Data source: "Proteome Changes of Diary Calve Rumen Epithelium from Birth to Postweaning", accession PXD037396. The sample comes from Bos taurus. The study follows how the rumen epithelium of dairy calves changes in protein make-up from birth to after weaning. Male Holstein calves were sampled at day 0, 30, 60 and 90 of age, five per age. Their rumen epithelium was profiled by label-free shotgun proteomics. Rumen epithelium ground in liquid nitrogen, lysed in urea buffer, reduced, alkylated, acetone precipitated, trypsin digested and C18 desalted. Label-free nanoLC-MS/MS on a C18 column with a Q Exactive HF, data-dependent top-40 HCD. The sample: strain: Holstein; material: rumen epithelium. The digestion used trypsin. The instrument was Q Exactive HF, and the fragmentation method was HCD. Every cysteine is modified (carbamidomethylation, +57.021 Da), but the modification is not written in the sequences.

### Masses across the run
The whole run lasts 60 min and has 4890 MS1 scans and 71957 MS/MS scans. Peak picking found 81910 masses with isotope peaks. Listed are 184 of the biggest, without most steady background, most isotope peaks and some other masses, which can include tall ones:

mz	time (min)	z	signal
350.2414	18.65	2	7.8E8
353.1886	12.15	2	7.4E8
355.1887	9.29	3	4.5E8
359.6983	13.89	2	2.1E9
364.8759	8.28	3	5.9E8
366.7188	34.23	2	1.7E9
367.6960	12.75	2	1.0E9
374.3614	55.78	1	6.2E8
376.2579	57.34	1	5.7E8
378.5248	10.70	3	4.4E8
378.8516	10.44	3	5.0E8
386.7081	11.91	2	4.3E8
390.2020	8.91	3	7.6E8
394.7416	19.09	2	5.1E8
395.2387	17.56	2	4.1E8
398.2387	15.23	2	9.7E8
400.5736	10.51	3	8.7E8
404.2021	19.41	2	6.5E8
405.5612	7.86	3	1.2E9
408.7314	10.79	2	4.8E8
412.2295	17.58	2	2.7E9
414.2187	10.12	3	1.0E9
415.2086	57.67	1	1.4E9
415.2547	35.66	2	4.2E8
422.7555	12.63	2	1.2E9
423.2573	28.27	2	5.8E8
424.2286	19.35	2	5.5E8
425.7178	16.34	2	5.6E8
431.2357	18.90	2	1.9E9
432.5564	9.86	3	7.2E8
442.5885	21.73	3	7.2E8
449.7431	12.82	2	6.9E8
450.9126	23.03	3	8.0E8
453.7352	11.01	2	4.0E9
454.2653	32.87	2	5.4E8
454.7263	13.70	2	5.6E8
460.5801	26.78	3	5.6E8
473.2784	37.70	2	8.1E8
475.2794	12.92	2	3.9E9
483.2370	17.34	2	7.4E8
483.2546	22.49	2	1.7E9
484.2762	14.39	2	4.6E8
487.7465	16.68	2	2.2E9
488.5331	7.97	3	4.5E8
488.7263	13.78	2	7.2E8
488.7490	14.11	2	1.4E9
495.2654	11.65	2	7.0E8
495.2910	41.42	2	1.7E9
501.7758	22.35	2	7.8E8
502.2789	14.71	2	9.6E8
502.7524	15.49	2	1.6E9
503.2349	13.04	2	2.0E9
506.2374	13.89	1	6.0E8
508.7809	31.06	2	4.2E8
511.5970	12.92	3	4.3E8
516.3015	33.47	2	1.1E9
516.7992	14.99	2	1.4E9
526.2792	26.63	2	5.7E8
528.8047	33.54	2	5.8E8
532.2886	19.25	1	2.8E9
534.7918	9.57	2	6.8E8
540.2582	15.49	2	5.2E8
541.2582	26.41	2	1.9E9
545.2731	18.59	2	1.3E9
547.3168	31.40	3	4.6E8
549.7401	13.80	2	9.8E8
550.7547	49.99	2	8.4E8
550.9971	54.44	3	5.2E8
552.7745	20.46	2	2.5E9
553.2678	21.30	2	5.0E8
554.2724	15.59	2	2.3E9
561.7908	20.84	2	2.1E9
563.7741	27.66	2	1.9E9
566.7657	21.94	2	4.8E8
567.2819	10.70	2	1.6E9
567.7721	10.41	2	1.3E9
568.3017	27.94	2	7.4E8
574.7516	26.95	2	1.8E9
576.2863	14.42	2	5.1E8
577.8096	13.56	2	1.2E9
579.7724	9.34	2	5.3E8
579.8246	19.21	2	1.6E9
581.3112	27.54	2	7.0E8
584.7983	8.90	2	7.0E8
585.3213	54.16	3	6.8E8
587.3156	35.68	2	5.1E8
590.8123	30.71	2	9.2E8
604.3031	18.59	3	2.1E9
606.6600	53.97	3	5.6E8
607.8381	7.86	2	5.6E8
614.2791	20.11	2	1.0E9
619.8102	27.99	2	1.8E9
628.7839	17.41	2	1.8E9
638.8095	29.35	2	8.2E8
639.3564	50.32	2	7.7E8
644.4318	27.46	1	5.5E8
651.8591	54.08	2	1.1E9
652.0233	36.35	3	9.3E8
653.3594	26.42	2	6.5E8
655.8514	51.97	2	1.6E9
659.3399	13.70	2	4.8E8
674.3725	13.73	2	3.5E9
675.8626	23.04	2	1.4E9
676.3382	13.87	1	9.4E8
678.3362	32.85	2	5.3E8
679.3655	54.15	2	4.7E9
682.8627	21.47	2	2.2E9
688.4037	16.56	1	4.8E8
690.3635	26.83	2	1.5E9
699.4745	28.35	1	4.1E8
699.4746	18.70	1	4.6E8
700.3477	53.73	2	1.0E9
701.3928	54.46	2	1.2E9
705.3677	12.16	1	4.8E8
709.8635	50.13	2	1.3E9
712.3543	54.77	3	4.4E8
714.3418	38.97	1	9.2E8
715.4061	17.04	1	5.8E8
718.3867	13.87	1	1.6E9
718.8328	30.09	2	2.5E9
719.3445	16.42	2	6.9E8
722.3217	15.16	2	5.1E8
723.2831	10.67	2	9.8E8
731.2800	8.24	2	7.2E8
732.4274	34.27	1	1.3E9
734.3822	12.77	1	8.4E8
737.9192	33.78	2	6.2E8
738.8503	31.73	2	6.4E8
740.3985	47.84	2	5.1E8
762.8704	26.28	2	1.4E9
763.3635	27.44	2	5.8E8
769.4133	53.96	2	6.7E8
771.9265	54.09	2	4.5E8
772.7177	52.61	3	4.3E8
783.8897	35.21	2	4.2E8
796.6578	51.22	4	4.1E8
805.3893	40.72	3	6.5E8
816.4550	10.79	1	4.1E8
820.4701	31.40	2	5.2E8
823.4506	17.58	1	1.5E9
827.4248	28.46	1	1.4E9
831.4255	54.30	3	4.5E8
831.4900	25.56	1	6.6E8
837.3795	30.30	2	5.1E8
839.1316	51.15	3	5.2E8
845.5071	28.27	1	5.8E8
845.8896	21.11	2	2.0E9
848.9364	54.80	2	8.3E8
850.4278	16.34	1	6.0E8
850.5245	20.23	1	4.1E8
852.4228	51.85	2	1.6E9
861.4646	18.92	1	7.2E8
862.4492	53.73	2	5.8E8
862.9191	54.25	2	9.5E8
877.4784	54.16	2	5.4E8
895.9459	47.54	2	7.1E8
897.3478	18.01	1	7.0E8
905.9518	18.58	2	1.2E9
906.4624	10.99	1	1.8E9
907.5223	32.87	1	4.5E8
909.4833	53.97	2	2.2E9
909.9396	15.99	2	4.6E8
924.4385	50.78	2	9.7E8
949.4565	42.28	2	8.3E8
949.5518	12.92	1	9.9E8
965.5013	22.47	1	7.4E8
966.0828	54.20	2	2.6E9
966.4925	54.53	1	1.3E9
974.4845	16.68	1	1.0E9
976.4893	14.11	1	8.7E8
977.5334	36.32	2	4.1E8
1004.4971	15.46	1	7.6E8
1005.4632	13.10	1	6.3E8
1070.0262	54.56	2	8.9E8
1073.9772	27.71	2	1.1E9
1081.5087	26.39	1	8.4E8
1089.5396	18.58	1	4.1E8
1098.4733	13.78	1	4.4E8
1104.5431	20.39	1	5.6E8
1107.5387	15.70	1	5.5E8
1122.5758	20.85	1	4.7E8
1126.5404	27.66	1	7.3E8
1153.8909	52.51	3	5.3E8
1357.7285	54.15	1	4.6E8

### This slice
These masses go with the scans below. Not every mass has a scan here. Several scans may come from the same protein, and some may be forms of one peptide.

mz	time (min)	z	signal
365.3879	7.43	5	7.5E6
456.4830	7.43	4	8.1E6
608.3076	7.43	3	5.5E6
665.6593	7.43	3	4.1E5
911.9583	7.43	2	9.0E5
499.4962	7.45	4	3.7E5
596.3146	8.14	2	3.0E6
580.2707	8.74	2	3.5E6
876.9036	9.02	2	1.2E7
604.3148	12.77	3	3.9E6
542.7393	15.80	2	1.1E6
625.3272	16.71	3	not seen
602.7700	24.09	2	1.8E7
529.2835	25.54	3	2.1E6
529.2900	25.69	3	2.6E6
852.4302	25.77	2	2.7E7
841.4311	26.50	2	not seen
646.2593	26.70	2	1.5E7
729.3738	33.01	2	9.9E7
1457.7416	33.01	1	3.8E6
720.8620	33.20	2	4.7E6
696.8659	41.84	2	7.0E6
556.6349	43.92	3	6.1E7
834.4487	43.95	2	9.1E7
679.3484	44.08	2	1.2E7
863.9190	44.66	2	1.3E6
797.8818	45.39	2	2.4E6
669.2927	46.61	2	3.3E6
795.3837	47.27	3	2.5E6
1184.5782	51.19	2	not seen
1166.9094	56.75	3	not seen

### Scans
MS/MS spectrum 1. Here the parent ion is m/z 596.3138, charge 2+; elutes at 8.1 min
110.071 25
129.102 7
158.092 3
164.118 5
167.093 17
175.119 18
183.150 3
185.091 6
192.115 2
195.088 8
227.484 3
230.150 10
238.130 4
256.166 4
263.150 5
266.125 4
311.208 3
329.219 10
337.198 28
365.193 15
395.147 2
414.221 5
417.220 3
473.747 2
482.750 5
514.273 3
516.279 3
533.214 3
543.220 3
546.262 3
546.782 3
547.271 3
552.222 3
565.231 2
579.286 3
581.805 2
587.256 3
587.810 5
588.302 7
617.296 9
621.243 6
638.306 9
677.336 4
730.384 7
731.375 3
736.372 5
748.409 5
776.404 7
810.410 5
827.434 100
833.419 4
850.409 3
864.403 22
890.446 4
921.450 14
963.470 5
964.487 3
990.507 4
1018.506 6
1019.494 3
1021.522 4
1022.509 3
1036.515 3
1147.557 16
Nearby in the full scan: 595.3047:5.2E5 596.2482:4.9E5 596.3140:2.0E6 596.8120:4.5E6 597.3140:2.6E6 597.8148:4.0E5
First choice: VAGHPLAQNER
Certainty: 99%
Ion assignments:
110.071 25 H immonium
129.102 7 none
158.092 3 y1-NH3
164.118 5 none
167.093 17 int GH-CO
175.119 18 y1
183.150 3 none
185.091 6 none
192.115 2 none
195.088 8 int GH
227.484 3 none
230.150 10 none
238.130 4 none
256.166 4 none
263.150 5 none
266.125 4 int AGH
311.208 3 none
329.219 10 none
337.198 28 a4
365.193 15 b4
395.147 2 none
414.221 5 y7(2+)
417.220 3 none
473.747 2 y8-H2O(2+)
482.750 5 y8(2+)
514.273 3 none
516.279 3 none
533.214 3 none
543.220 3 none
546.262 3 y4
546.782 3 y10(2+)
547.271 3 none
552.222 3 none
565.231 2 none
579.286 3 none
581.805 2 none
587.256 3 none
587.810 5 none
588.302 7 none
617.296 9 y5
621.243 6 none
638.306 9 none
677.336 4 none
730.384 7 y6
731.375 3 none
736.372 5 none
748.409 5 none
776.404 7 none
810.410 5 y7-NH3
827.434 100 y7
833.419 4 none
850.409 3 none
864.403 22 none
890.446 4 none
921.450 14 none
963.470 5 none
964.487 3 y8
990.507 4 none
1018.506 6 none
1019.494 3 none
1021.522 4 y9
1022.509 3 none
1036.515 3 none
1147.557 16 none

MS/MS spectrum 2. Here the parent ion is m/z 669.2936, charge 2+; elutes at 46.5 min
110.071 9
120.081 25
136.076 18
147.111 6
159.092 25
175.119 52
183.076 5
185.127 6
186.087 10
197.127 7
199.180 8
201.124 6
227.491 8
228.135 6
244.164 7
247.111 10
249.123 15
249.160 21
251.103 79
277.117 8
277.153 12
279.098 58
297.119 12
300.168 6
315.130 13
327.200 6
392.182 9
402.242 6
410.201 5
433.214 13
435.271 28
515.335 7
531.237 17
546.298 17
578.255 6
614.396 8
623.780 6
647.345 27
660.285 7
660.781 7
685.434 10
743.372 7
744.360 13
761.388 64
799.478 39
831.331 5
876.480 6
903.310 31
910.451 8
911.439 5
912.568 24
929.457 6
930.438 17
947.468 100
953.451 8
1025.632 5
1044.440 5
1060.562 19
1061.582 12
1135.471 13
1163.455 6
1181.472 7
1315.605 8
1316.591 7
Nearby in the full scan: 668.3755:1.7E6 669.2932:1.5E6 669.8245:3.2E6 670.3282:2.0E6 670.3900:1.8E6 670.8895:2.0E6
First choice: no peptide assigned

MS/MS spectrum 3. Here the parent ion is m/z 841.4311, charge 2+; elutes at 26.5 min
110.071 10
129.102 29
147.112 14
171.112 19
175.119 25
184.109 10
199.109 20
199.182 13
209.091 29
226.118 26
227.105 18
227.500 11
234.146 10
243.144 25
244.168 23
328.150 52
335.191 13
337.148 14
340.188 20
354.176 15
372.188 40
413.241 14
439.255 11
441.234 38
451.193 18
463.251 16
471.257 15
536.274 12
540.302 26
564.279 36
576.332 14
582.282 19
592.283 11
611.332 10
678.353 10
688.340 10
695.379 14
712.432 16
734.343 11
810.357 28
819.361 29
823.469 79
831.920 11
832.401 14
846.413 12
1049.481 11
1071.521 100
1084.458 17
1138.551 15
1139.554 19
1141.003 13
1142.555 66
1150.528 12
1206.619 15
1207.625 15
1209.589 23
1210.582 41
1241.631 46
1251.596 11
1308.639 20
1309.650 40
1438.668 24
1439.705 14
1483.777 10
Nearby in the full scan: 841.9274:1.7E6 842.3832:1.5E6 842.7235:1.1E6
First choice: TPEIVAPQSAHAAFDK
Certainty: 99%
Ion assignments:
110.071 10 H immonium
129.102 29 y1-H2O
147.112 14 y1
171.112 19 a2
175.119 25 none
184.109 10 none
199.109 20 b2
199.182 13 none
209.091 29 none
226.118 26 none
227.105 18 none
227.500 11 none
234.146 10 none
243.144 25 none
244.168 23 none
328.150 52 b3
335.191 13 none
337.148 14 none
340.188 20 int PEI
354.176 15 none
372.188 40 none
413.241 14 a4
439.255 11 int PEIV
441.234 38 b4
451.193 18 none
463.251 16 none
471.257 15 none
536.274 12 y10(2+)
540.302 26 b5
564.279 36 none
576.332 14 none
582.282 19 none
592.283 11 int PQSAHA
611.332 10 b6
678.353 10 none
688.340 10 y6
695.379 14 none
712.432 16 none
734.343 11 none
810.357 28 none
819.361 29 none
823.469 79 none
831.920 11 none
832.401 14 none
846.413 12 y8
1049.481 11 none
1071.521 100 y10
1084.458 17 none
1138.551 15 none
1139.554 19 none
1141.003 13 none
1142.555 66 y11
1150.528 12 none
1206.619 15 none
1207.625 15 none
1209.589 23 none
1210.582 41 none
1241.631 46 y12
1251.596 11 none
1308.639 20 none
1309.650 40 none
1438.668 24 none
1439.705 14 none
1483.777 10 y14

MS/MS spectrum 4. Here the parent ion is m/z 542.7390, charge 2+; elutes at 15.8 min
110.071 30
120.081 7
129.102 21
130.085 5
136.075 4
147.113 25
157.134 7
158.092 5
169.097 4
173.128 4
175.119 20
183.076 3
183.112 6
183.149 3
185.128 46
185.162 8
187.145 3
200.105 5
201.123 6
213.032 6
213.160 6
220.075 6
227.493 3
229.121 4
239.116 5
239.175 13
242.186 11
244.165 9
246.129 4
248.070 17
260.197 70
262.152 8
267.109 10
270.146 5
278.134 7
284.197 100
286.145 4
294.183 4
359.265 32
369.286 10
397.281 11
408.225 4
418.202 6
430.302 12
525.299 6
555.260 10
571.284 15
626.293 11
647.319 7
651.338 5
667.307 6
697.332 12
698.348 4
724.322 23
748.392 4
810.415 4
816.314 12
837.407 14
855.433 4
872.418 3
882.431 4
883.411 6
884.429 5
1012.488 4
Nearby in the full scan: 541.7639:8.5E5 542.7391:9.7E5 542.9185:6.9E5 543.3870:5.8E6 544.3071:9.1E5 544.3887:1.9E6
First choice: SCLGGSDNFK
Certainty: 90%
Ion assignments:
110.071 30 none
120.081 7 F immonium
129.102 21 y1-H2O
130.085 5 y1-NH3
136.075 4 none
147.113 25 y1
157.134 7 none
158.092 5 none
169.097 4 none
173.128 4 none
175.119 20 none
183.076 3 none
183.112 6 none
183.149 3 none
185.128 46 none
185.162 8 none
187.145 3 none
200.105 5 none
201.123 6 none
213.032 6 none
213.160 6 none
220.075 6 a2
227.493 3 none
229.121 4 none
239.116 5 none
239.175 13 none
242.186 11 none
244.165 9 none
246.129 4 none
248.070 17 b2
260.197 70 none
262.152 8 none
267.109 10 none
270.146 5 none
278.134 7 none
284.197 100 none
286.145 4 none
294.183 4 y2
359.265 32 none
369.286 10 none
397.281 11 none
408.225 4 y3
418.202 6 none
430.302 12 none
525.299 6 none
555.260 10 none
571.284 15 none
626.293 11 none
647.319 7 none
651.338 5 none
667.307 6 y6
697.332 12 none
698.348 4 none
724.322 23 y7
748.392 4 none
810.415 4 none
816.314 12 none
837.407 14 y8
855.433 4 none
872.418 3 none
882.431 4 none
883.411 6 none
884.429 5 none
1012.488 4 none

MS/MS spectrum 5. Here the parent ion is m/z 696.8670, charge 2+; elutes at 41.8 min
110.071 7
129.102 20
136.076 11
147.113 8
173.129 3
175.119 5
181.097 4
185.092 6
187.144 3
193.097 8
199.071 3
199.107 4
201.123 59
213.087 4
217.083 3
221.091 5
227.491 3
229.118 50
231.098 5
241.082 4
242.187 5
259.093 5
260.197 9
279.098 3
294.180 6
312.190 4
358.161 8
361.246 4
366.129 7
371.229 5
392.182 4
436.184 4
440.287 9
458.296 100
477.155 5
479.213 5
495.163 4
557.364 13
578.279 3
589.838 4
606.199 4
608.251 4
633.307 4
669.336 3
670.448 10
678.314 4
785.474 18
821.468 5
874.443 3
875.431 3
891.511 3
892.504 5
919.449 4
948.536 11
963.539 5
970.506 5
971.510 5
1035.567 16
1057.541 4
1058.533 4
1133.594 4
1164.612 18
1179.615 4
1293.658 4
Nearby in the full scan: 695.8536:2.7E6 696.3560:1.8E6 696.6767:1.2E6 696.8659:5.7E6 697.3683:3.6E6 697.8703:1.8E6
First choice: VEESYDLVPTLK
Certainty: 99%
Ion assignments:
110.071 7 none
129.102 20 y1-H2O
136.076 11 Y immonium
147.113 8 y1
173.129 3 none
175.119 5 none
181.097 4 int PT-H2O
185.092 6 none
187.144 3 none
193.097 8 none
199.071 3 int ES-H2O
199.107 4 int PT
201.123 59 a2
213.087 4 none
217.083 3 int ES
221.091 5 none
227.491 3 none
229.118 50 b2
231.098 5 int EE-CO
241.082 4 int EE-H2O
242.187 5 none
259.093 5 int EE
260.197 9 y2
279.098 3 int YD
294.180 6 int PTL-H2O
312.190 4 int PTL
358.161 8 b3
361.246 4 y3
366.129 7 int SYD
371.229 5 none
392.182 4 int YDL
436.184 4 none
440.287 9 y4-H2O
458.296 100 y4
477.155 5 none
479.213 5 int SYDL
495.163 4 none
557.364 13 y5
578.279 3 none
589.838 4 none
606.199 4 none
608.251 4 b5
633.307 4 none
669.336 3 none
670.448 10 y6
678.314 4 none
785.474 18 y7
821.468 5 none
874.443 3 none
875.431 3 none
891.511 3 none
892.504 5 none
919.449 4 none
948.536 11 y8
963.539 5 none
970.506 5 none
971.510 5 none
1035.567 16 y9
1057.541 4 none
1058.533 4 none
1133.594 4 none
1164.612 18 y10
1179.615 4 none
1293.658 4 y11
Likely interfering peptide: LKEADEMHTLLQLECEK, charge 3, m/z 696.34; its peaks: b2 242.187, b3 371.229, y3 436.184, y5 678.314, y7 919.449

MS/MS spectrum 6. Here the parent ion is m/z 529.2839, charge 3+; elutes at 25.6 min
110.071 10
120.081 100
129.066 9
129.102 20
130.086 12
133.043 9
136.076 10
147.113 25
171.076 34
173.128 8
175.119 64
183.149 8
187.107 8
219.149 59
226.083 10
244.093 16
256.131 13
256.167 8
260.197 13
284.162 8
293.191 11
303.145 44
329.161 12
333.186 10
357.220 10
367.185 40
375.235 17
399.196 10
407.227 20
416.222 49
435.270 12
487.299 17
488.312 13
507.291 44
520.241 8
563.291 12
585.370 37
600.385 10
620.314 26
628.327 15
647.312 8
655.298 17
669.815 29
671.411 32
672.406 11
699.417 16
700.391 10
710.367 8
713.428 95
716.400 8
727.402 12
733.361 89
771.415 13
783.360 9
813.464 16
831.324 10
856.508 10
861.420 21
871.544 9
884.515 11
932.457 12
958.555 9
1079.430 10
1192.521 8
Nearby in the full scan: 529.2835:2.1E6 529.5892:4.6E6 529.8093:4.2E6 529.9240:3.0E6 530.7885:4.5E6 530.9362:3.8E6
First choice: KELEQVCNPIISR
Certainty: 99%
Ion assignments:
110.071 10 none
120.081 100 none
129.066 9 none
129.102 20 none
130.086 12 none
133.043 9 C(cam) immonium
136.076 10 none
147.113 25 none
171.076 34 none
173.128 8 none
175.119 64 y1
183.149 8 none
187.107 8 none
219.149 59 none
226.083 10 none
244.093 16 none
256.131 13 none
256.167 8 none
260.197 13 none
284.162 8 none
293.191 11 y5(2+)
303.145 44 none
329.161 12 none
333.186 10 none
357.220 10 y3-H2O
367.185 40 none
375.235 17 y3
399.196 10 none
407.227 20 none
416.222 49 none
435.270 12 none
487.299 17 none
488.312 13 y4
507.291 44 none
520.241 8 none
563.291 12 none
585.370 37 y5
600.385 10 none
620.314 26 none
628.327 15 b5
647.312 8 none
655.298 17 none
669.815 29 none
671.411 32 none
672.406 11 none
699.417 16 y6
700.391 10 none
710.367 8 b6-NH3
713.428 95 none
716.400 8 none
727.402 12 b6
733.361 89 none
771.415 13 none
783.360 9 none
813.464 16 none
831.324 10 none
856.508 10 none
861.420 21 none
871.544 9 none
884.515 11 none
932.457 12 none
958.555 9 none
1079.430 10 none
1192.521 8 none

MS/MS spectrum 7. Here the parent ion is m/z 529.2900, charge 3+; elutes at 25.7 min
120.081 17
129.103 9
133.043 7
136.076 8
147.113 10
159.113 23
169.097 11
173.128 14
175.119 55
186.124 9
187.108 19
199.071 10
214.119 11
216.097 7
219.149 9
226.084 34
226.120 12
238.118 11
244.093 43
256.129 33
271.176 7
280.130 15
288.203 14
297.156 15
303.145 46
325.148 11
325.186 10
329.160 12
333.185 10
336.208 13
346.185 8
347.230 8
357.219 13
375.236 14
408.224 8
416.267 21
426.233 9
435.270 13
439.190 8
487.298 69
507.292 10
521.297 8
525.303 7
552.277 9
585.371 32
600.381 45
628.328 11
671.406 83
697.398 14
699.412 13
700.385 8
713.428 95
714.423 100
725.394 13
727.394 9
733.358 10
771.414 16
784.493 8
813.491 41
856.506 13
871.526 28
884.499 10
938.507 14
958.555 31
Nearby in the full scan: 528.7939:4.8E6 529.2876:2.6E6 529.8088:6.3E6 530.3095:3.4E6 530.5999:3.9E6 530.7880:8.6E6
The same precursor as scan 6 and at about the same time. Recurring here: scan 6's b5, b6, y1, y3, y5 and y6.
First choice: KELEQVCNPIISR
Certainty: 85%
Ion assignments:
120.081 17 none
129.103 9 none
133.043 7 C(cam) immonium
136.076 8 none
147.113 10 none
159.113 23 none
169.097 11 none
173.128 14 none
175.119 55 y1
186.124 9 none
187.108 19 none
199.071 10 none
214.119 11 none
216.097 7 none
219.149 9 none
226.084 34 none
226.120 12 none
238.118 11 none
244.093 43 none
256.129 33 none
271.176 7 none
280.130 15 none
288.203 14 none
297.156 15 none
303.145 46 none
325.148 11 none
325.186 10 none
329.160 12 none
333.185 10 none
336.208 13 none
346.185 8 none
347.230 8 none
357.219 13 y3-H2O
375.236 14 y3
408.224 8 none
416.267 21 none
426.233 9 none
435.270 13 none
439.190 8 none
487.298 69 none
507.292 10 none
521.297 8 none
525.303 7 none
552.277 9 none
585.371 32 y5
600.381 45 none
628.328 11 b5
671.406 83 none
697.398 14 none
699.412 13 y6
700.385 8 none
713.428 95 none
714.423 100 none
725.394 13 none
727.394 9 b6
733.358 10 none
771.414 16 none
784.493 8 none
813.491 41 none
856.506 13 none
871.526 28 none
884.499 10 none
938.507 14 none
958.555 31 none
Likely interfering peptide: ENVNLAQIR, charge 2, m/z 528.79; its peaks: b2 244.093, y2 288.203, y4 487.298, y5 600.381, y6 714.423, y7 813.491

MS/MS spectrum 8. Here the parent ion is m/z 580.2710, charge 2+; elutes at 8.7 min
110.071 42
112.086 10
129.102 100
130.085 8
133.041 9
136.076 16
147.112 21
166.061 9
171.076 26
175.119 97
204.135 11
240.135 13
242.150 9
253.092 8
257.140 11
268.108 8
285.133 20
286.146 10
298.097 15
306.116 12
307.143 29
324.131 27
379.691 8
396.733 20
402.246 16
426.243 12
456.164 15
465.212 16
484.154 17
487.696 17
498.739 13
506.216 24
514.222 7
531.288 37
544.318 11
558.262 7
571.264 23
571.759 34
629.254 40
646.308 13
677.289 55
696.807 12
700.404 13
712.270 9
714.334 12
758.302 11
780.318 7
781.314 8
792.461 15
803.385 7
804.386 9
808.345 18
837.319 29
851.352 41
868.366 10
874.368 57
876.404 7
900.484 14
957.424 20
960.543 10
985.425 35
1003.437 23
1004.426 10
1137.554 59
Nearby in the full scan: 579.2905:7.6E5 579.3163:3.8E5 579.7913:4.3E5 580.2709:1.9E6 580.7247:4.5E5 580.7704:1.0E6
First choice: YKAEDEVQR with a sodium ion in place of a proton (+21.982 Da) (unlocalised)
Certainty: 90%
Ion assignments:
110.071 42 none
112.086 10 R-NH3 immonium
129.102 100 none
130.085 8 none
133.041 9 none
136.076 16 Y immonium
147.112 21 none
166.061 9 none
171.076 26 none
175.119 97 y1
204.135 11 none
240.135 13 none
242.150 9 none
253.092 8 none
257.140 11 y4-H2O(2+)
268.108 8 none
285.133 20 none
286.146 10 y2-NH3
298.097 15 none
306.116 12 none
307.143 29 none
324.131 27 none
379.691 8 none
396.733 20 none
402.246 16 y3
426.243 12 none
456.164 15 none
465.212 16 none
484.154 17 none
487.696 17 none
498.739 13 y8(2+)
506.216 24 none
514.222 7 b4
531.288 37 y4
544.318 11 none
558.262 7 none
571.264 23 parent-H2O(2+)
571.759 34 parent-NH3(2+)
629.254 40 b5
646.308 13 y5
677.289 55 none
696.807 12 none
700.404 13 none
712.270 9 none
714.334 12 none
758.302 11 b6
780.318 7 y6-NH3
781.314 8 none
792.461 15 none
803.385 7 none
804.386 9 none
808.345 18 none
837.319 29 none
851.352 41 y7-NH3
868.366 10 y7
874.368 57 none
876.404 7 none
900.484 14 none
957.424 20 a8
960.543 10 none
985.425 35 b8
1003.437 23 none
1004.426 10 none
1137.554 59 none

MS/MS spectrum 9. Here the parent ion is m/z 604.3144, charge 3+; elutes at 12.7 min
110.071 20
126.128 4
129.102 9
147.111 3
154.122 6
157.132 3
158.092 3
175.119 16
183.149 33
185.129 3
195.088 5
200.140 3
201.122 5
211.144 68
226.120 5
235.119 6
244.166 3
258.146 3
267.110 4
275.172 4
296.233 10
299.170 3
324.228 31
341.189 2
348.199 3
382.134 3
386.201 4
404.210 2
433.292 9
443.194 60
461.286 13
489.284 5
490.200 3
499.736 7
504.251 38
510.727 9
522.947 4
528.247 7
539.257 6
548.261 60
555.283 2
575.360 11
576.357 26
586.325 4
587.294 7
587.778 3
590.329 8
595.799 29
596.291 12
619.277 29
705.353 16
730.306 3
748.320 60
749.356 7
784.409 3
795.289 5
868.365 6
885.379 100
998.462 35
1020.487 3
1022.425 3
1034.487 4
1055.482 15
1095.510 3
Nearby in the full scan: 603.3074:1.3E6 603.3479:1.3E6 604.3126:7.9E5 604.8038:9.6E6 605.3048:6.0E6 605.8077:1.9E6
First choice: DKPHVNVGTIGHVDHGK as its M+1 isotope
Certainty: 30%
Other possibilities: DKPHVN(+0.98)VGTIGHVDHGK (10%)
Ion assignments (first sequence):
110.071 20 H immonium
126.128 4 none
129.102 9 y1-H2O
147.111 3 y1
154.122 6 none
157.132 3 none
158.092 3 none
175.119 16 none
183.149 33 none
185.129 3 none
195.088 5 none
200.140 3 none
201.122 5 none
211.144 68 none
226.120 5 b2-H2O
235.119 6 none
244.166 3 none
258.146 3 none
267.110 4 none
275.172 4 none
296.233 10 none
299.170 3 none
324.228 31 none
341.189 2 y3
348.199 3 none
382.134 3 none
386.201 4 none
404.210 2 none
433.292 9 none
443.194 60 none
461.286 13 none
489.284 5 none
490.200 3 none
499.736 7 none
504.251 38 none
510.727 9 none
522.947 4 none
528.247 7 none
539.257 6 none
548.261 60 none
555.283 2 y5
575.360 11 none
576.357 26 none
586.325 4 none
587.294 7 none
587.778 3 none
590.329 8 none
595.799 29 none
596.291 12 none
619.277 29 none
705.353 16 none
730.306 3 none
748.320 60 none
749.356 7 y7
784.409 3 none
795.289 5 none
868.365 6 none
885.379 100 none
998.462 35 none
1020.487 3 none
1022.425 3 none
1034.487 4 none
1055.482 15 none
1095.510 3 none

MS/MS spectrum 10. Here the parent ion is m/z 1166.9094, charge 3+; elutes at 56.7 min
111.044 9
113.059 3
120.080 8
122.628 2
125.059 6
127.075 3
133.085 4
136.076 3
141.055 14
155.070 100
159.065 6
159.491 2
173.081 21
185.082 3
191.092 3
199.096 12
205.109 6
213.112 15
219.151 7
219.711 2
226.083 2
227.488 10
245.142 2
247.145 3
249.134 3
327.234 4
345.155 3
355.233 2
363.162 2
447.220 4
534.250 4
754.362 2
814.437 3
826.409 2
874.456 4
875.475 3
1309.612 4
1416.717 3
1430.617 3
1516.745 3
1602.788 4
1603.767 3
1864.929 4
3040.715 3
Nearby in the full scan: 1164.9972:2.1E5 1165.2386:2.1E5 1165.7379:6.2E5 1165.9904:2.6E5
First choice: unidentified

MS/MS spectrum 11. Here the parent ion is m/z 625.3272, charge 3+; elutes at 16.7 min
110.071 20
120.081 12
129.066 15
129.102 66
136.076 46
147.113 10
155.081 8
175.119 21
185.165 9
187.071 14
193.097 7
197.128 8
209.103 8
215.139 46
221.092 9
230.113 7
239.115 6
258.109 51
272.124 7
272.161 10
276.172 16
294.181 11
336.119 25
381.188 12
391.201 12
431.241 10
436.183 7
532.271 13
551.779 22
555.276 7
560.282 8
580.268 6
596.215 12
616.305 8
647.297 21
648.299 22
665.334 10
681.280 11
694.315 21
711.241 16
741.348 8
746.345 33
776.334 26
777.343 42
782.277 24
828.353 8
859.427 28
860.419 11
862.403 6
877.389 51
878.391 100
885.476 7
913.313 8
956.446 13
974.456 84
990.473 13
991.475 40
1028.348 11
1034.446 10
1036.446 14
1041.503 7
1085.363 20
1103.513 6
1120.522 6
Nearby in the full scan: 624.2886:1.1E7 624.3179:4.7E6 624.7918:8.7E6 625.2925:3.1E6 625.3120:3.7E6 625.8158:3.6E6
First choice: EWHMPFKRPSYPAVK as its M+1 isotope
Certainty: 35%
Ion assignments:
110.071 20 H immonium
120.081 12 F immonium
129.066 15 none
129.102 66 y1-H2O
136.076 46 Y immonium
147.113 10 y1
155.081 8 none
175.119 21 none
185.165 9 none
187.071 14 none
193.097 7 none
197.128 8 none
209.103 8 none
215.139 46 none
221.092 9 none
230.113 7 none
239.115 6 none
258.109 51 none
272.124 7 none
272.161 10 none
276.172 16 none
294.181 11 none
336.119 25 none
381.188 12 none
391.201 12 none
431.241 10 none
436.183 7 none
532.271 13 none
551.779 22 none
555.276 7 none
560.282 8 none
580.268 6 none
596.215 12 none
616.305 8 none
647.297 21 none
648.299 22 none
665.334 10 none
681.280 11 b5
694.315 21 none
711.241 16 none
741.348 8 none
746.345 33 none
776.334 26 none
777.343 42 none
782.277 24 none
828.353 8 b6
859.427 28 none
860.419 11 none
862.403 6 none
877.389 51 none
878.391 100 none
885.476 7 none
913.313 8 none
956.446 13 b7
974.456 84 none
990.473 13 none
991.475 40 none
1028.348 11 none
1034.446 10 none
1036.446 14 none
1041.503 7 none
1085.363 20 none
1103.513 6 none
1120.522 6 none

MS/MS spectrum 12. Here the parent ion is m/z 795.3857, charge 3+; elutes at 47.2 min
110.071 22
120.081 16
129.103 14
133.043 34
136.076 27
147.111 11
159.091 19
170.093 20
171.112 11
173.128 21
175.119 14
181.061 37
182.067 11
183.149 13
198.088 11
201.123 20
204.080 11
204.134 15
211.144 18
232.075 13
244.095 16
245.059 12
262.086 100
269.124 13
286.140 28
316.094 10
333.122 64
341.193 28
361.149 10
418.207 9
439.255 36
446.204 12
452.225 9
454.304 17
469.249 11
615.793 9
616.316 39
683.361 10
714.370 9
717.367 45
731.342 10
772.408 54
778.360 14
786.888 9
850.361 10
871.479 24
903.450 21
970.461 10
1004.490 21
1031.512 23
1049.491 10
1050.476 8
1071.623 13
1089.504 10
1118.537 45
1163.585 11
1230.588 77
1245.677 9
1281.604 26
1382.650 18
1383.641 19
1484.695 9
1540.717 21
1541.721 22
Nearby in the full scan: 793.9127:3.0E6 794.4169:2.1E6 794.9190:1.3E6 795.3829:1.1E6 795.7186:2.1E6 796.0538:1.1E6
First choice: NM(+15.99)AIGIDLGTTYSCVGVFQHGK
Certainty: 99%
Ion assignments:
110.071 22 H immonium
120.081 16 F immonium
129.103 14 y1-H2O
133.043 34 C(cam) immonium
136.076 27 Y immonium
147.111 11 y1
159.091 19 none
170.093 20 none
171.112 11 int IG
173.128 21 none
175.119 14 none
181.061 37 none
182.067 11 none
183.149 13 none
198.088 11 b2-CH4SO
201.123 20 none
204.080 11 none
204.134 15 y2
211.144 18 none
232.075 13 none
244.095 16 none
245.059 12 b2-NH3
262.086 100 b2
269.124 13 b3-CH4SO
286.140 28 int GID
316.094 10 b3-NH3
333.122 64 b3
341.193 28 y3
361.149 10 none
418.207 9 none
439.255 36 none
446.204 12 b4
452.225 9 y4-NH3
454.304 17 none
469.249 11 y4
615.793 9 none
616.316 39 b6
683.361 10 none
714.370 9 none
717.367 45 none
731.342 10 b7
772.408 54 y7
778.360 14 none
786.888 9 none
850.361 10 none
871.479 24 y8
903.450 21 none
970.461 10 none
1004.490 21 none
1031.512 23 y9
1049.491 10 none
1050.476 8 none
1071.623 13 none
1089.504 10 none
1118.537 45 y10
1163.585 11 none
1230.588 77 none
1245.677 9 none
1281.604 26 y11
1382.650 18 y12
1383.641 19 none
1484.695 9 none
1540.717 21 y14
1541.721 22 y14 M+1

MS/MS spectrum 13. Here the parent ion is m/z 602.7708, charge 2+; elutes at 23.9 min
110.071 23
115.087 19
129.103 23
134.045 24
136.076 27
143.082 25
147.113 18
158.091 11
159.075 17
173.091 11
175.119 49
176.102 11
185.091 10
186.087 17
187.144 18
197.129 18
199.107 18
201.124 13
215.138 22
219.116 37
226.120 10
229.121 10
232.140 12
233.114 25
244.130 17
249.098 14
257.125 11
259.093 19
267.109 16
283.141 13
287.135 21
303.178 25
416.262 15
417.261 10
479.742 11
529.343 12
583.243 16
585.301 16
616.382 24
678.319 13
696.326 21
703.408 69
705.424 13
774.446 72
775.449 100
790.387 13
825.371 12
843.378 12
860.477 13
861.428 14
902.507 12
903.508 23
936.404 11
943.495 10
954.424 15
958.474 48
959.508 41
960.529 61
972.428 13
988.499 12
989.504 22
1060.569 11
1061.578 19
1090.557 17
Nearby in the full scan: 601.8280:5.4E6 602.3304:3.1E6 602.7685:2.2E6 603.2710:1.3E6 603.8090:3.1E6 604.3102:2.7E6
First choice: GGSGSGPTIEEVD
Certainty: 70%
Ion assignments:
110.071 23 none
115.087 19 none
129.103 23 none
134.045 24 y1
136.076 27 none
143.082 25 none
147.113 18 none
158.091 11 none
159.075 17 none
173.091 11 none
175.119 49 none
176.102 11 none
185.091 10 none
186.087 17 none
187.144 18 none
197.129 18 none
199.107 18 none
201.124 13 none
215.138 22 none
219.116 37 none
226.120 10 none
229.121 10 none
232.140 12 none
233.114 25 y2
244.130 17 none
249.098 14 none
257.125 11 none
259.093 19 none
267.109 16 none
283.141 13 none
287.135 21 none
303.178 25 none
416.262 15 none
417.261 10 none
479.742 11 none
529.343 12 none
583.243 16 b8-H2O
585.301 16 none
616.382 24 none
678.319 13 none
696.326 21 b9-H2O
703.408 69 none
705.424 13 none
774.446 72 none
775.449 100 none
790.387 13 none
825.371 12 b10-H2O
843.378 12 b10
860.477 13 none
861.428 14 none
902.507 12 none
903.508 23 none
936.404 11 none
943.495 10 none
954.424 15 b11-H2O
958.474 48 none
959.508 41 none
960.529 61 none
972.428 13 b11
988.499 12 none
989.504 22 none
1060.569 11 none
1061.578 19 none
1090.557 17 none

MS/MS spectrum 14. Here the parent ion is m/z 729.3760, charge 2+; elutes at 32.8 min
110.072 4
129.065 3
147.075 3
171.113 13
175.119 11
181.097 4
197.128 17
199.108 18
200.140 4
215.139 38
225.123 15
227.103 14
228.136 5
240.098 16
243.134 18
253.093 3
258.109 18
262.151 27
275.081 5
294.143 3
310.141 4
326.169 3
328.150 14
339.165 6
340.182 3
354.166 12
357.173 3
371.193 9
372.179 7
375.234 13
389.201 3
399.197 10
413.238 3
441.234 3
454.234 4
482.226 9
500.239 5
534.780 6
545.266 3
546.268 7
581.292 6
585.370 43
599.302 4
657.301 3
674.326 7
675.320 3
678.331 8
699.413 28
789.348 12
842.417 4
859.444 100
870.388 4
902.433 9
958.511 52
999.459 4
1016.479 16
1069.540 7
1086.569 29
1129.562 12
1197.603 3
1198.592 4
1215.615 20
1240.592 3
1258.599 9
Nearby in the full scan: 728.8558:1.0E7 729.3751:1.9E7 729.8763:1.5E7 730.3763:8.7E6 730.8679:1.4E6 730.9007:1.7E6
Relative to scan 6, the neutral mass is about 128.09 Da lighter. Shared peaks include scan 6's y1, y3, y5 and y6. Moved by the same mass: scan 6's b5 to 500.239 (b4 here), b6 to 599.302 (b5 here).
First choice: ELEQVCNPIISR
Certainty: 99%
Ion assignments:
110.072 4 none
129.065 3 none
147.075 3 none
171.113 13 none
175.119 11 y1
181.097 4 none
197.128 17 none
199.108 18 none
200.140 4 int QV-CO
215.139 38 a2
225.123 15 b2-H2O
227.103 14 none
228.136 5 int QV
240.098 16 int EQ-H2O
243.134 18 b2
253.093 3 none
258.109 18 int EQ
262.151 27 y2
275.081 5 int CN
294.143 3 none
310.141 4 none
326.169 3 none
328.150 14 none
339.165 6 none
340.182 3 none
354.166 12 b3-H2O
357.173 3 none
371.193 9 int LEQ
372.179 7 b3
375.234 13 y3
389.201 3 none
399.197 10 none
413.238 3 none
441.234 3 none
454.234 4 none
482.226 9 b4-H2O
500.239 5 b4
534.780 6 y9-H2O(2+)
545.266 3 none
546.268 7 none
581.292 6 b5-H2O
585.370 43 y5
599.302 4 b5
657.301 3 none
674.326 7 none
675.320 3 none
678.331 8 none
699.413 28 y6
789.348 12 none
842.417 4 y7-NH3
859.444 100 y7
870.388 4 none
902.433 9 none
958.511 52 y8
999.459 4 none
1016.479 16 none
1069.540 7 y9-NH3
1086.569 29 y9
1129.562 12 none
1197.603 3 y10-H2O
1198.592 4 y10-NH3
1215.615 20 y10
1240.592 3 none
1258.599 9 none
Likely interfering peptide: TPELNLDQFHDK, charge 2, m/z 728.86; its peaks: b2 199.108, b3 328.150, y3 399.197, b4 441.234, y4 546.268, y5 674.326, y6 789.348, y7 902.433, y8 1016.479, y9 1129.562, y10 1258.599

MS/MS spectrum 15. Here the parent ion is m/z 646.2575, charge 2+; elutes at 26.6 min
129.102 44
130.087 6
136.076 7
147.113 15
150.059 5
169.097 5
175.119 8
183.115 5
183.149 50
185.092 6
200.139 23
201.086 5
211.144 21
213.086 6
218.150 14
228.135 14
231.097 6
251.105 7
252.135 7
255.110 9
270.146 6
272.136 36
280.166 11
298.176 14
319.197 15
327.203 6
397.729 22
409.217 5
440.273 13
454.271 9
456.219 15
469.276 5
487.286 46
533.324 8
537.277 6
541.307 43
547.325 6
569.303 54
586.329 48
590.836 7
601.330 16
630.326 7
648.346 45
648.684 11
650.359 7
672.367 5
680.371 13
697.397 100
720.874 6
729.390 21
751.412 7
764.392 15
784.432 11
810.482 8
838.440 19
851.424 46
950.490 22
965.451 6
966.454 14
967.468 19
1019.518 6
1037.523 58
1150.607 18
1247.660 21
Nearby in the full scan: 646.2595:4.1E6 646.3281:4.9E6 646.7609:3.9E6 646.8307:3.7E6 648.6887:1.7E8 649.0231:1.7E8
First choice: no confident match

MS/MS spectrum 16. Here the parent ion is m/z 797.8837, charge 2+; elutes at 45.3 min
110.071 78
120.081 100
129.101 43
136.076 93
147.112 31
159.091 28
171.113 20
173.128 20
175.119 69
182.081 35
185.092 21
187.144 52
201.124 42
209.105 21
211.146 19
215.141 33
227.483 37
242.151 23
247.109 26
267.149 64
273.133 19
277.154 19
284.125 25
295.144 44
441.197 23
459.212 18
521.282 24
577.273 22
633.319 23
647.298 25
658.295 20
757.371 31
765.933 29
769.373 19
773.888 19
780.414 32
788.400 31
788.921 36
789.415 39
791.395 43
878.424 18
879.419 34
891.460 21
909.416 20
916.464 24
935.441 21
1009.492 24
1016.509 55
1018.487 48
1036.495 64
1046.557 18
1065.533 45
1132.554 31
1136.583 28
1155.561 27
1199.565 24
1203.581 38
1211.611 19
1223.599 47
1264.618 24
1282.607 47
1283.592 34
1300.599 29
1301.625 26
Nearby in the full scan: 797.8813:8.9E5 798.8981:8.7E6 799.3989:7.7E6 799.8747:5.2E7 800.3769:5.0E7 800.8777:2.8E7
First choice: KLEFDSASGTYTLY
Certainty: 99%
Ion assignments:
110.071 78 none
120.081 100 F immonium
129.101 43 none
136.076 93 Y immonium
147.112 31 none
159.091 28 none
171.113 20 none
173.128 20 none
175.119 69 none
182.081 35 y1
185.092 21 none
187.144 52 none
201.124 42 none
209.105 21 none
211.146 19 none
215.141 33 none
227.483 37 none
242.151 23 none
247.109 26 none
267.149 64 none
273.133 19 none
277.154 19 y2-H2O
284.125 25 none
295.144 44 none
441.197 23 none
459.212 18 none
521.282 24 none
577.273 22 none
633.319 23 b5
647.298 25 none
658.295 20 none
757.371 31 none
765.933 29 none
769.373 19 none
773.888 19 none
780.414 32 none
788.400 31 none
788.921 36 none
789.415 39 none
791.395 43 b7
878.424 18 b8
879.419 34 none
891.460 21 none
909.416 20 none
916.464 24 none
935.441 21 b9
1009.492 24 none
1016.509 55 none
1018.487 48 b10-H2O
1036.495 64 b10
1046.557 18 none
1065.533 45 none
1132.554 31 none
1136.583 28 none
1155.561 27 none
1199.565 24 b11
1203.581 38 none
1211.611 19 none
1223.599 47 none
1264.618 24 none
1282.607 47 b12-H2O
1283.592 34 b12-NH3
1300.599 29 b12
1301.625 26 none

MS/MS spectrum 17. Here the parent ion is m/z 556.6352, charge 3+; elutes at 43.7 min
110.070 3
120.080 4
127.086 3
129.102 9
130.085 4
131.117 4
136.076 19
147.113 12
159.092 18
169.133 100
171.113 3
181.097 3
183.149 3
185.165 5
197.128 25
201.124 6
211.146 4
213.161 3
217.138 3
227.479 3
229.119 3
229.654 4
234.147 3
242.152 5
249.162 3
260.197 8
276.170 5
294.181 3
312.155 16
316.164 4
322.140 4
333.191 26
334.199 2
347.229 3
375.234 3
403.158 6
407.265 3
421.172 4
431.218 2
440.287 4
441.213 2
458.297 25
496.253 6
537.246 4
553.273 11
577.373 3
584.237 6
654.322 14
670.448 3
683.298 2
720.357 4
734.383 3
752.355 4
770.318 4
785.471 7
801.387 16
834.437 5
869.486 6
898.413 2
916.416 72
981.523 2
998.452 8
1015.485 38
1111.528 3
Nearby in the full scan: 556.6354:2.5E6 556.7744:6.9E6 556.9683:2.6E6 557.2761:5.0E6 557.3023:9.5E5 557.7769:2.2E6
Relative to scan 5, this peptide measures about 275.16 Da heavier. Recurring here: that scan's y1, y2, y4, y6 and y7.
First choice: FKVEESYDLVPTLK
Certainty: 99%
Ion assignments:
110.070 3 none
120.080 4 F immonium
127.086 3 none
129.102 9 y1-H2O
130.085 4 y1-NH3
131.117 4 none
136.076 19 Y immonium
147.113 12 y1
159.092 18 none
169.133 100 none
171.113 3 none
181.097 3 none
183.149 3 none
185.165 5 none
197.128 25 none
201.124 6 none
211.146 4 none
213.161 3 none
217.138 3 none
227.479 3 none
229.119 3 none
229.654 4 y4(2+)
234.147 3 none
242.152 5 none
249.162 3 none
260.197 8 y2
276.170 5 b2
294.181 3 none
312.155 16 none
316.164 4 none
322.140 4 none
333.191 26 none
334.199 2 none
347.229 3 none
375.234 3 b3
403.158 6 none
407.265 3 none
421.172 4 none
431.218 2 none
440.287 4 y4-H2O
441.213 2 none
458.297 25 y4
496.253 6 none
537.246 4 none
553.273 11 none
577.373 3 none
584.237 6 none
654.322 14 b11(2+)
670.448 3 y6
683.298 2 none
720.357 4 b6
734.383 3 none
752.355 4 none
770.318 4 none
785.471 7 y7
801.387 16 none
834.437 5 none
869.486 6 none
898.413 2 none
916.416 72 none
981.523 2 none
998.452 8 b8
1015.485 38 none
1111.528 3 b9

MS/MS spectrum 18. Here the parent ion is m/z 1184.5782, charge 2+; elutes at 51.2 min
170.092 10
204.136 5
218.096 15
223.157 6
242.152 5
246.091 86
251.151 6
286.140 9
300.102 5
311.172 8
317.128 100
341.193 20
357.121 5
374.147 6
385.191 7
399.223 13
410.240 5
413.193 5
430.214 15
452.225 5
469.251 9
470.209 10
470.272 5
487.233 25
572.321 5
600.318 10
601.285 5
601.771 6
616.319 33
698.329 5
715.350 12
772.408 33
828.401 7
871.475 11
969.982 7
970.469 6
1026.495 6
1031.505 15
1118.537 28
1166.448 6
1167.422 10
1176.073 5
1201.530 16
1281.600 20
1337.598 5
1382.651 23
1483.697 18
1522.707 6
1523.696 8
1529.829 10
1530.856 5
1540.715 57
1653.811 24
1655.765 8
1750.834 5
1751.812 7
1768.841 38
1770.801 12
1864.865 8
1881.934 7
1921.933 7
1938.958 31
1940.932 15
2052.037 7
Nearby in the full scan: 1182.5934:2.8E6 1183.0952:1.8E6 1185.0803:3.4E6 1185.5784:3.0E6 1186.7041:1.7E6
Against scan 12, this peptide measures about 15.99 Da lighter. The peaks in common include scan 12's y4, y7, y8, y9, y10, y11, y12 and y14. Moved by the same mass: that scan's b2 to 246.091, b3 to 317.128, b4 to 430.214, b6 to 600.318, b7 to 715.350.
First choice: NMAIGIDLGTTYSCVGVFQHGK
Certainty: 99%
Ion assignments:
170.092 10 none
204.136 5 y2
218.096 15 a2
223.157 6 none
242.152 5 none
246.091 86 b2
251.151 6 none
286.140 9 int GID
300.102 5 b3-NH3
311.172 8 none
317.128 100 b3
341.193 20 y3
357.121 5 none
374.147 6 none
385.191 7 none
399.223 13 int IGID
410.240 5 none
413.193 5 b4-NH3
430.214 15 b4
452.225 5 y4-NH3
469.251 9 y4
470.209 10 b5-NH3
470.272 5 none
487.233 25 b5
572.321 5 a6
600.318 10 b6
601.285 5 none
601.771 6 none
616.319 33 y5
698.329 5 b7-NH3
715.350 12 b7
772.408 33 y7
828.401 7 none
871.475 11 y8
969.982 7 y18(2+)
970.469 6 none
1026.495 6 y19(2+)
1031.505 15 y9
1118.537 28 y10
1166.448 6 none
1167.422 10 none
1176.073 5 parent-NH3(2+)
1201.530 16 none
1281.600 20 y11
1337.598 5 none
1382.651 23 y12
1483.697 18 y13
1522.707 6 y14-H2O
1523.696 8 y14-NH3
1529.829 10 none
1530.856 5 none
1540.715 57 y14
1653.811 24 y15
1655.765 8 none
1750.834 5 y16-H2O
1751.812 7 y16-NH3
1768.841 38 y16
1770.801 12 none
1864.865 8 y17-NH3
1881.934 7 y17
1921.933 7 y18-NH3
1938.958 31 y18
1940.932 15 none
2052.037 7 y19

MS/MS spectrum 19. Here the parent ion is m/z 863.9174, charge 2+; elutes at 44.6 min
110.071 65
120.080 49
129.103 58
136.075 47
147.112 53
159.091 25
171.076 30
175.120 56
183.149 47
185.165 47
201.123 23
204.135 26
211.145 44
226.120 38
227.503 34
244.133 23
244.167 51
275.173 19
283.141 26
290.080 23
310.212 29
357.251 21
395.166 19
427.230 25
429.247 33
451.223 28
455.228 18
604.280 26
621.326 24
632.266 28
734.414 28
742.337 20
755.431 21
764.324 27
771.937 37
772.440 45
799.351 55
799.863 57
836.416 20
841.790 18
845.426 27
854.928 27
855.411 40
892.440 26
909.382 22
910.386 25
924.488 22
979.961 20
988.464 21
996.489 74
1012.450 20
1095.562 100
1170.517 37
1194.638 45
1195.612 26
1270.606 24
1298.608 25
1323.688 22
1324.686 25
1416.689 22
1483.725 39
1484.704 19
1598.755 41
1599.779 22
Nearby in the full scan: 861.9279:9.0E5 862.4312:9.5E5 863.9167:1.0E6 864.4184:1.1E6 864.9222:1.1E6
First choice: no peptide assigned

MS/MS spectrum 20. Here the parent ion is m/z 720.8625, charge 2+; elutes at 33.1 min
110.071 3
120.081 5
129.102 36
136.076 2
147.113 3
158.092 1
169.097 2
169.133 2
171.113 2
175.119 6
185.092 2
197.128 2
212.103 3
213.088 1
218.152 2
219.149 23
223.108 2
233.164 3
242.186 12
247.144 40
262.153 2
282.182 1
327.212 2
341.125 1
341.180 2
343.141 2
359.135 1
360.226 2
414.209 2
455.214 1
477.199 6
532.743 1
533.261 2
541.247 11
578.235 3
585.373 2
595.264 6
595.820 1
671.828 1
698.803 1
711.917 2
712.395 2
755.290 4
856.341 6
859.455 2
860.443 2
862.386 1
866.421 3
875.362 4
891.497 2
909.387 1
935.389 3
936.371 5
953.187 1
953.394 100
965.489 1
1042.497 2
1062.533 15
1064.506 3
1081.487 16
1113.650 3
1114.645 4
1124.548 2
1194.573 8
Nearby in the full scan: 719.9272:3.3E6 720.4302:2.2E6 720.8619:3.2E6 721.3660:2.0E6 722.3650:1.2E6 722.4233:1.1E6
First choice: SYKPVFWSPSSR
Certainty: 55%
Ion assignments:
110.071 3 none
120.081 5 F immonium
129.102 36 none
136.076 2 Y immonium
147.113 3 none
158.092 1 y1-NH3
169.097 2 none
169.133 2 none
171.113 2 none
175.119 6 y1
185.092 2 none
197.128 2 none
212.103 3 none
213.088 1 none
218.152 2 none
219.149 23 none
223.108 2 a2
233.164 3 none
242.186 12 none
247.144 40 none
262.153 2 y2
282.182 1 none
327.212 2 none
341.125 1 none
341.180 2 none
343.141 2 none
359.135 1 none
360.226 2 none
414.209 2 none
455.214 1 none
477.199 6 none
532.743 1 none
533.261 2 y5
541.247 11 none
578.235 3 none
585.373 2 none
595.264 6 none
595.820 1 y10(2+)
671.828 1 none
698.803 1 none
711.917 2 none
712.395 2 none
755.290 4 none
856.341 6 none
859.455 2 none
860.443 2 none
862.386 1 none
866.421 3 y7
875.362 4 none
891.497 2 none
909.387 1 none
935.389 3 none
936.371 5 none
953.187 1 none
953.394 100 none
965.489 1 y8
1042.497 2 none
1062.533 15 y9
1064.506 3 none
1081.487 16 none
1113.650 3 none
1114.645 4 none
1124.548 2 none
1194.573 8 none

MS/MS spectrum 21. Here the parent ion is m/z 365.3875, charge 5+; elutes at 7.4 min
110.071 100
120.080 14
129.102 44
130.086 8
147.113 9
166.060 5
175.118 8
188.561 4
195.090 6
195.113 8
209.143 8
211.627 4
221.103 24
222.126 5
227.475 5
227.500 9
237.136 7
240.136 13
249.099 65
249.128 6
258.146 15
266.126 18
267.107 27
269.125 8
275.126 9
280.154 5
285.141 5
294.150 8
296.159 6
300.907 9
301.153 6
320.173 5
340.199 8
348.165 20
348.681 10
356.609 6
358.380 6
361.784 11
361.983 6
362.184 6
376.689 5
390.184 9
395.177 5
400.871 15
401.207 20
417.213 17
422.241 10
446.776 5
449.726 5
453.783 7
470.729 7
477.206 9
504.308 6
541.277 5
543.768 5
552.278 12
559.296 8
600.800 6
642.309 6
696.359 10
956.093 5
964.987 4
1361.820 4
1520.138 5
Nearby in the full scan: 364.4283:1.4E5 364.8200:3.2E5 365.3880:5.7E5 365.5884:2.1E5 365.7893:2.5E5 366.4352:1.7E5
First choice: EHVEKPGNVHHHFQK
Certainty: 99%
Ion assignments:
110.071 100 H immonium
120.080 14 F immonium
129.102 44 y1-H2O
130.086 8 y1-NH3
147.113 9 y1
166.060 5 none
175.118 8 none
188.561 4 none
195.090 6 none
195.113 8 none
209.143 8 none
211.627 4 y3(2+)
221.103 24 none
222.126 5 none
227.475 5 none
227.500 9 none
237.136 7 int HV
240.136 13 none
249.099 65 b2-H2O
249.128 6 none
258.146 15 y2-NH3
266.126 18 none
267.107 27 b2
269.125 8 int PGN
275.126 9 int HH
280.154 5 y4(2+)
285.141 5 none
294.150 8 none
296.159 6 none
300.907 9 none
301.153 6 none
320.173 5 none
340.199 8 none
348.165 20 b3-H2O
348.681 10 y5(2+)
356.609 6 none
358.380 6 none
361.784 11 parent-H2O(5+)
361.983 6 parent-NH3(5+)
362.184 6 parent-NH3(5+) M+1
376.689 5 none
390.184 9 none
395.177 5 none
400.871 15 y10(3+)
401.207 20 y10(3+) M+1
417.213 17 y6(2+)
422.241 10 y3
446.776 5 none
449.726 5 none
453.783 7 none
470.729 7 none
477.206 9 b4-H2O
504.308 6 none
541.277 5 none
543.768 5 y9-NH3(2+)
552.278 12 y9(2+)
559.296 8 y4
600.800 6 y10(2+)
642.309 6 int PGNVHH
696.359 10 y5
956.093 5 none
964.987 4 none
1361.820 4 none
1520.138 5 none

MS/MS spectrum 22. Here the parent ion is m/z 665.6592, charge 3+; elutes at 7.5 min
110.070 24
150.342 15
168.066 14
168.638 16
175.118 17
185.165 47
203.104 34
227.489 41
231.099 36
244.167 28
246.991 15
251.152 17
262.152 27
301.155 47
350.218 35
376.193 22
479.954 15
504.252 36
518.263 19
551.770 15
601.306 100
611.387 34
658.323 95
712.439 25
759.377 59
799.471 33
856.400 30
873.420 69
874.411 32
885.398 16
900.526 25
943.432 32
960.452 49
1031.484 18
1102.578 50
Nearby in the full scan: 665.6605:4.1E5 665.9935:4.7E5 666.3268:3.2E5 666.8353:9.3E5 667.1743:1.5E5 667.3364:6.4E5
First choice: VLHKNEENASNTGPQNSR
Certainty: 99%
Ion assignments:
110.070 24 H immonium
150.342 15 none
168.066 14 none
168.638 16 none
175.118 17 y1
185.165 47 a2
203.104 34 none
227.489 41 none
231.099 36 none
244.167 28 none
246.991 15 none
251.152 17 int LH
262.152 27 y2
301.155 47 y5(2+)
350.218 35 b3
376.193 22 y3
479.954 15 none
504.252 36 y4
518.263 19 b9(2+)
551.770 15 none
601.306 100 y5
611.387 34 none
658.323 95 y6
712.439 25 none
759.377 59 y7
799.471 33 none
856.400 30 y8-NH3
873.420 69 y8
874.411 32 none
885.398 16 none
900.526 25 none
943.432 32 y9-NH3
960.452 49 y9
1031.484 18 y10
1102.578 50 none

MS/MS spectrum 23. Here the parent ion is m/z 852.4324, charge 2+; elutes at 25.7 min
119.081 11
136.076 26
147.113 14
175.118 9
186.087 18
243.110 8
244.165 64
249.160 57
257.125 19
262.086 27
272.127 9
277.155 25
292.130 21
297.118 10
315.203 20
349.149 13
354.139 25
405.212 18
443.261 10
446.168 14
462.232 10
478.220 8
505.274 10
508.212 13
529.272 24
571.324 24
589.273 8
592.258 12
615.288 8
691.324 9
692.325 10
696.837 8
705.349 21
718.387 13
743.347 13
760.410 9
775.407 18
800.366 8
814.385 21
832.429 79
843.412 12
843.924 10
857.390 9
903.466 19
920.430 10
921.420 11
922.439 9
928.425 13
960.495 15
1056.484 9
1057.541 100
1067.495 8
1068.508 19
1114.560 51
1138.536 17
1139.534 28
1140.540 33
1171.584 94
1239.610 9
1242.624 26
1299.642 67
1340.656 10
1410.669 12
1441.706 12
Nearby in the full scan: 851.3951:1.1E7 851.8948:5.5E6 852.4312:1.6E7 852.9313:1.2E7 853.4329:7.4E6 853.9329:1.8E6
First choice: LYQGAGGPGAGGFGAQAPK
Certainty: 99%
Ion assignments:
119.081 11 none
136.076 26 Y immonium
147.113 14 y1
175.118 9 none
186.087 18 int QG
243.110 8 int GAGG
244.165 64 y2
249.160 57 a2
257.125 19 int QGA
262.086 27 none
272.127 9 none
277.155 25 b2
292.130 21 int YQ
297.118 10 none
315.203 20 y3
349.149 13 int YQG
354.139 25 none
405.212 18 b3
443.261 10 y4
446.168 14 none
462.232 10 b4
478.220 8 none
505.274 10 none
508.212 13 none
529.272 24 y12(2+)
571.324 24 y6
589.273 8 none
592.258 12 none
615.288 8 none
691.324 9 none
692.325 10 none
696.837 8 none
705.349 21 none
718.387 13 y7
743.347 13 none
760.410 9 none
775.407 18 y8
800.366 8 none
814.385 21 none
832.429 79 y9
843.412 12 none
843.924 10 none
857.390 9 none
903.466 19 y10
920.430 10 none
921.420 11 none
922.439 9 none
928.425 13 none
960.495 15 y11
1056.484 9 none
1057.541 100 y12
1067.495 8 none
1068.508 19 none
1114.560 51 y13
1138.536 17 none
1139.534 28 none
1140.540 33 none
1171.584 94 y14
1239.610 9 none
1242.624 26 y15
1299.642 67 y16
1340.656 10 none
1410.669 12 y17-NH3
1441.706 12 none
Likely interfering peptide: TCTTVAFTQVNSEDK, charge 2, m/z 850.89; its peaks: b2 262.086, y5 592.258, y6 691.324, y8 920.430, y9 1067.495, y10 1138.536

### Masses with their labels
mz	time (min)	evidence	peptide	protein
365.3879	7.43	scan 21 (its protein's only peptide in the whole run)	EHVEKPGNVHHHFQK	Serpin family B member 4 (G3X8C3) (rests on one peptide)
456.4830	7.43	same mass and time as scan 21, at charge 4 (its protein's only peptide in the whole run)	EHVEKPGNVHHHFQK	Serpin family B member 4 (G3X8C3) (rests on one peptide)
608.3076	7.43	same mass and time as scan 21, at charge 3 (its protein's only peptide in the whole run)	EHVEKPGNVHHHFQK	Serpin family B member 4 (G3X8C3) (rests on one peptide)
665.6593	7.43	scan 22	VLHKNEENASNTGPQNSR	NIFK
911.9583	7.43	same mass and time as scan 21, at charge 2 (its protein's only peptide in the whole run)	EHVEKPGNVHHHFQK	Serpin family B member 4 (G3X8C3) (rests on one peptide)
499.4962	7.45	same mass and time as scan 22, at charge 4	VLHKNEENASNTGPQNSR	NIFK
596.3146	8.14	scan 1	VAGHPLAQNER	SNX3
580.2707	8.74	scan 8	YKAEDEVQR + a sodium ion in place of a proton (+21.982 Da) (site open)	HSPA1A (or a close relative)
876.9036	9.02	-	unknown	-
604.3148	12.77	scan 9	DKPHVNVGTIGHVDHGK as its M+1 isotope (only a guess)	TUFM, if the peptide is right
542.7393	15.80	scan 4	SCLGGSDNFK	PTGES3
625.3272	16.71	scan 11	EWHMPFKRPSYPAVK as its M+1 isotope (only a guess)	NIFK, if the peptide is right
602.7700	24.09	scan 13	GGSGSGPTIEEVD (uncertain)	HSPA1A (or a close relative), if the peptide is right
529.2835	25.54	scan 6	KELEQVCNPIISR	HSPA1A (or a close relative)
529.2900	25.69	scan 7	KELEQVCNPIISR	HSPA1A (or a close relative)
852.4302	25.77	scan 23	LYQGAGGPGAGGFGAQAPK	a variant or close relative of HSPA1A
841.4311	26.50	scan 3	TPEIVAPQSAHAAFDK	SGPL1
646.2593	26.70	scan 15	unknown	-
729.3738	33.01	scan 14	ELEQVCNPIISR	HSPA1A (or a close relative)
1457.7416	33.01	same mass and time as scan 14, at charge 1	ELEQVCNPIISR	HSPA1A (or a close relative)
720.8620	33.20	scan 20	SYKPVFWSPSSR (uncertain)	-
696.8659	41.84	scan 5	VEESYDLVPTLK	Serpin domain-containing protein (A0A3Q1LMW6)
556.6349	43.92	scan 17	FKVEESYDLVPTLK	Serpin domain-containing protein (A0A3Q1LMW6)
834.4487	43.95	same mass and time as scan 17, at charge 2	FKVEESYDLVPTLK	Serpin domain-containing protein (A0A3Q1LMW6)
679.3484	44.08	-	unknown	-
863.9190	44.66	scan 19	unknown	-
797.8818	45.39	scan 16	KLEFDSASGTYTLY	RPN2
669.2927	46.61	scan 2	unknown	-
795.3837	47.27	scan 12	NM(+15.99)AIGIDLGTTYSCVGVFQHGK	HSPA1A
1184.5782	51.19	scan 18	NMAIGIDLGTTYSCVGVFQHGK	HSPA1A
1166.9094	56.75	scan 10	unknown	-

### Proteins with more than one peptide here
- Scans 5 and 17: 2 peptides of Serpin domain-containing protein (LOC107131803, A0A3Q1LMW6). These scans cover residues 287-300 of its 391 residues.
- Scans 6, 7, 8, 12, 14, 18 and 23: 5 peptides of Heat shock 70 kDa protein 1A (HSPA1A, Q27975) or of its close relatives. Scan 13 may belong here too.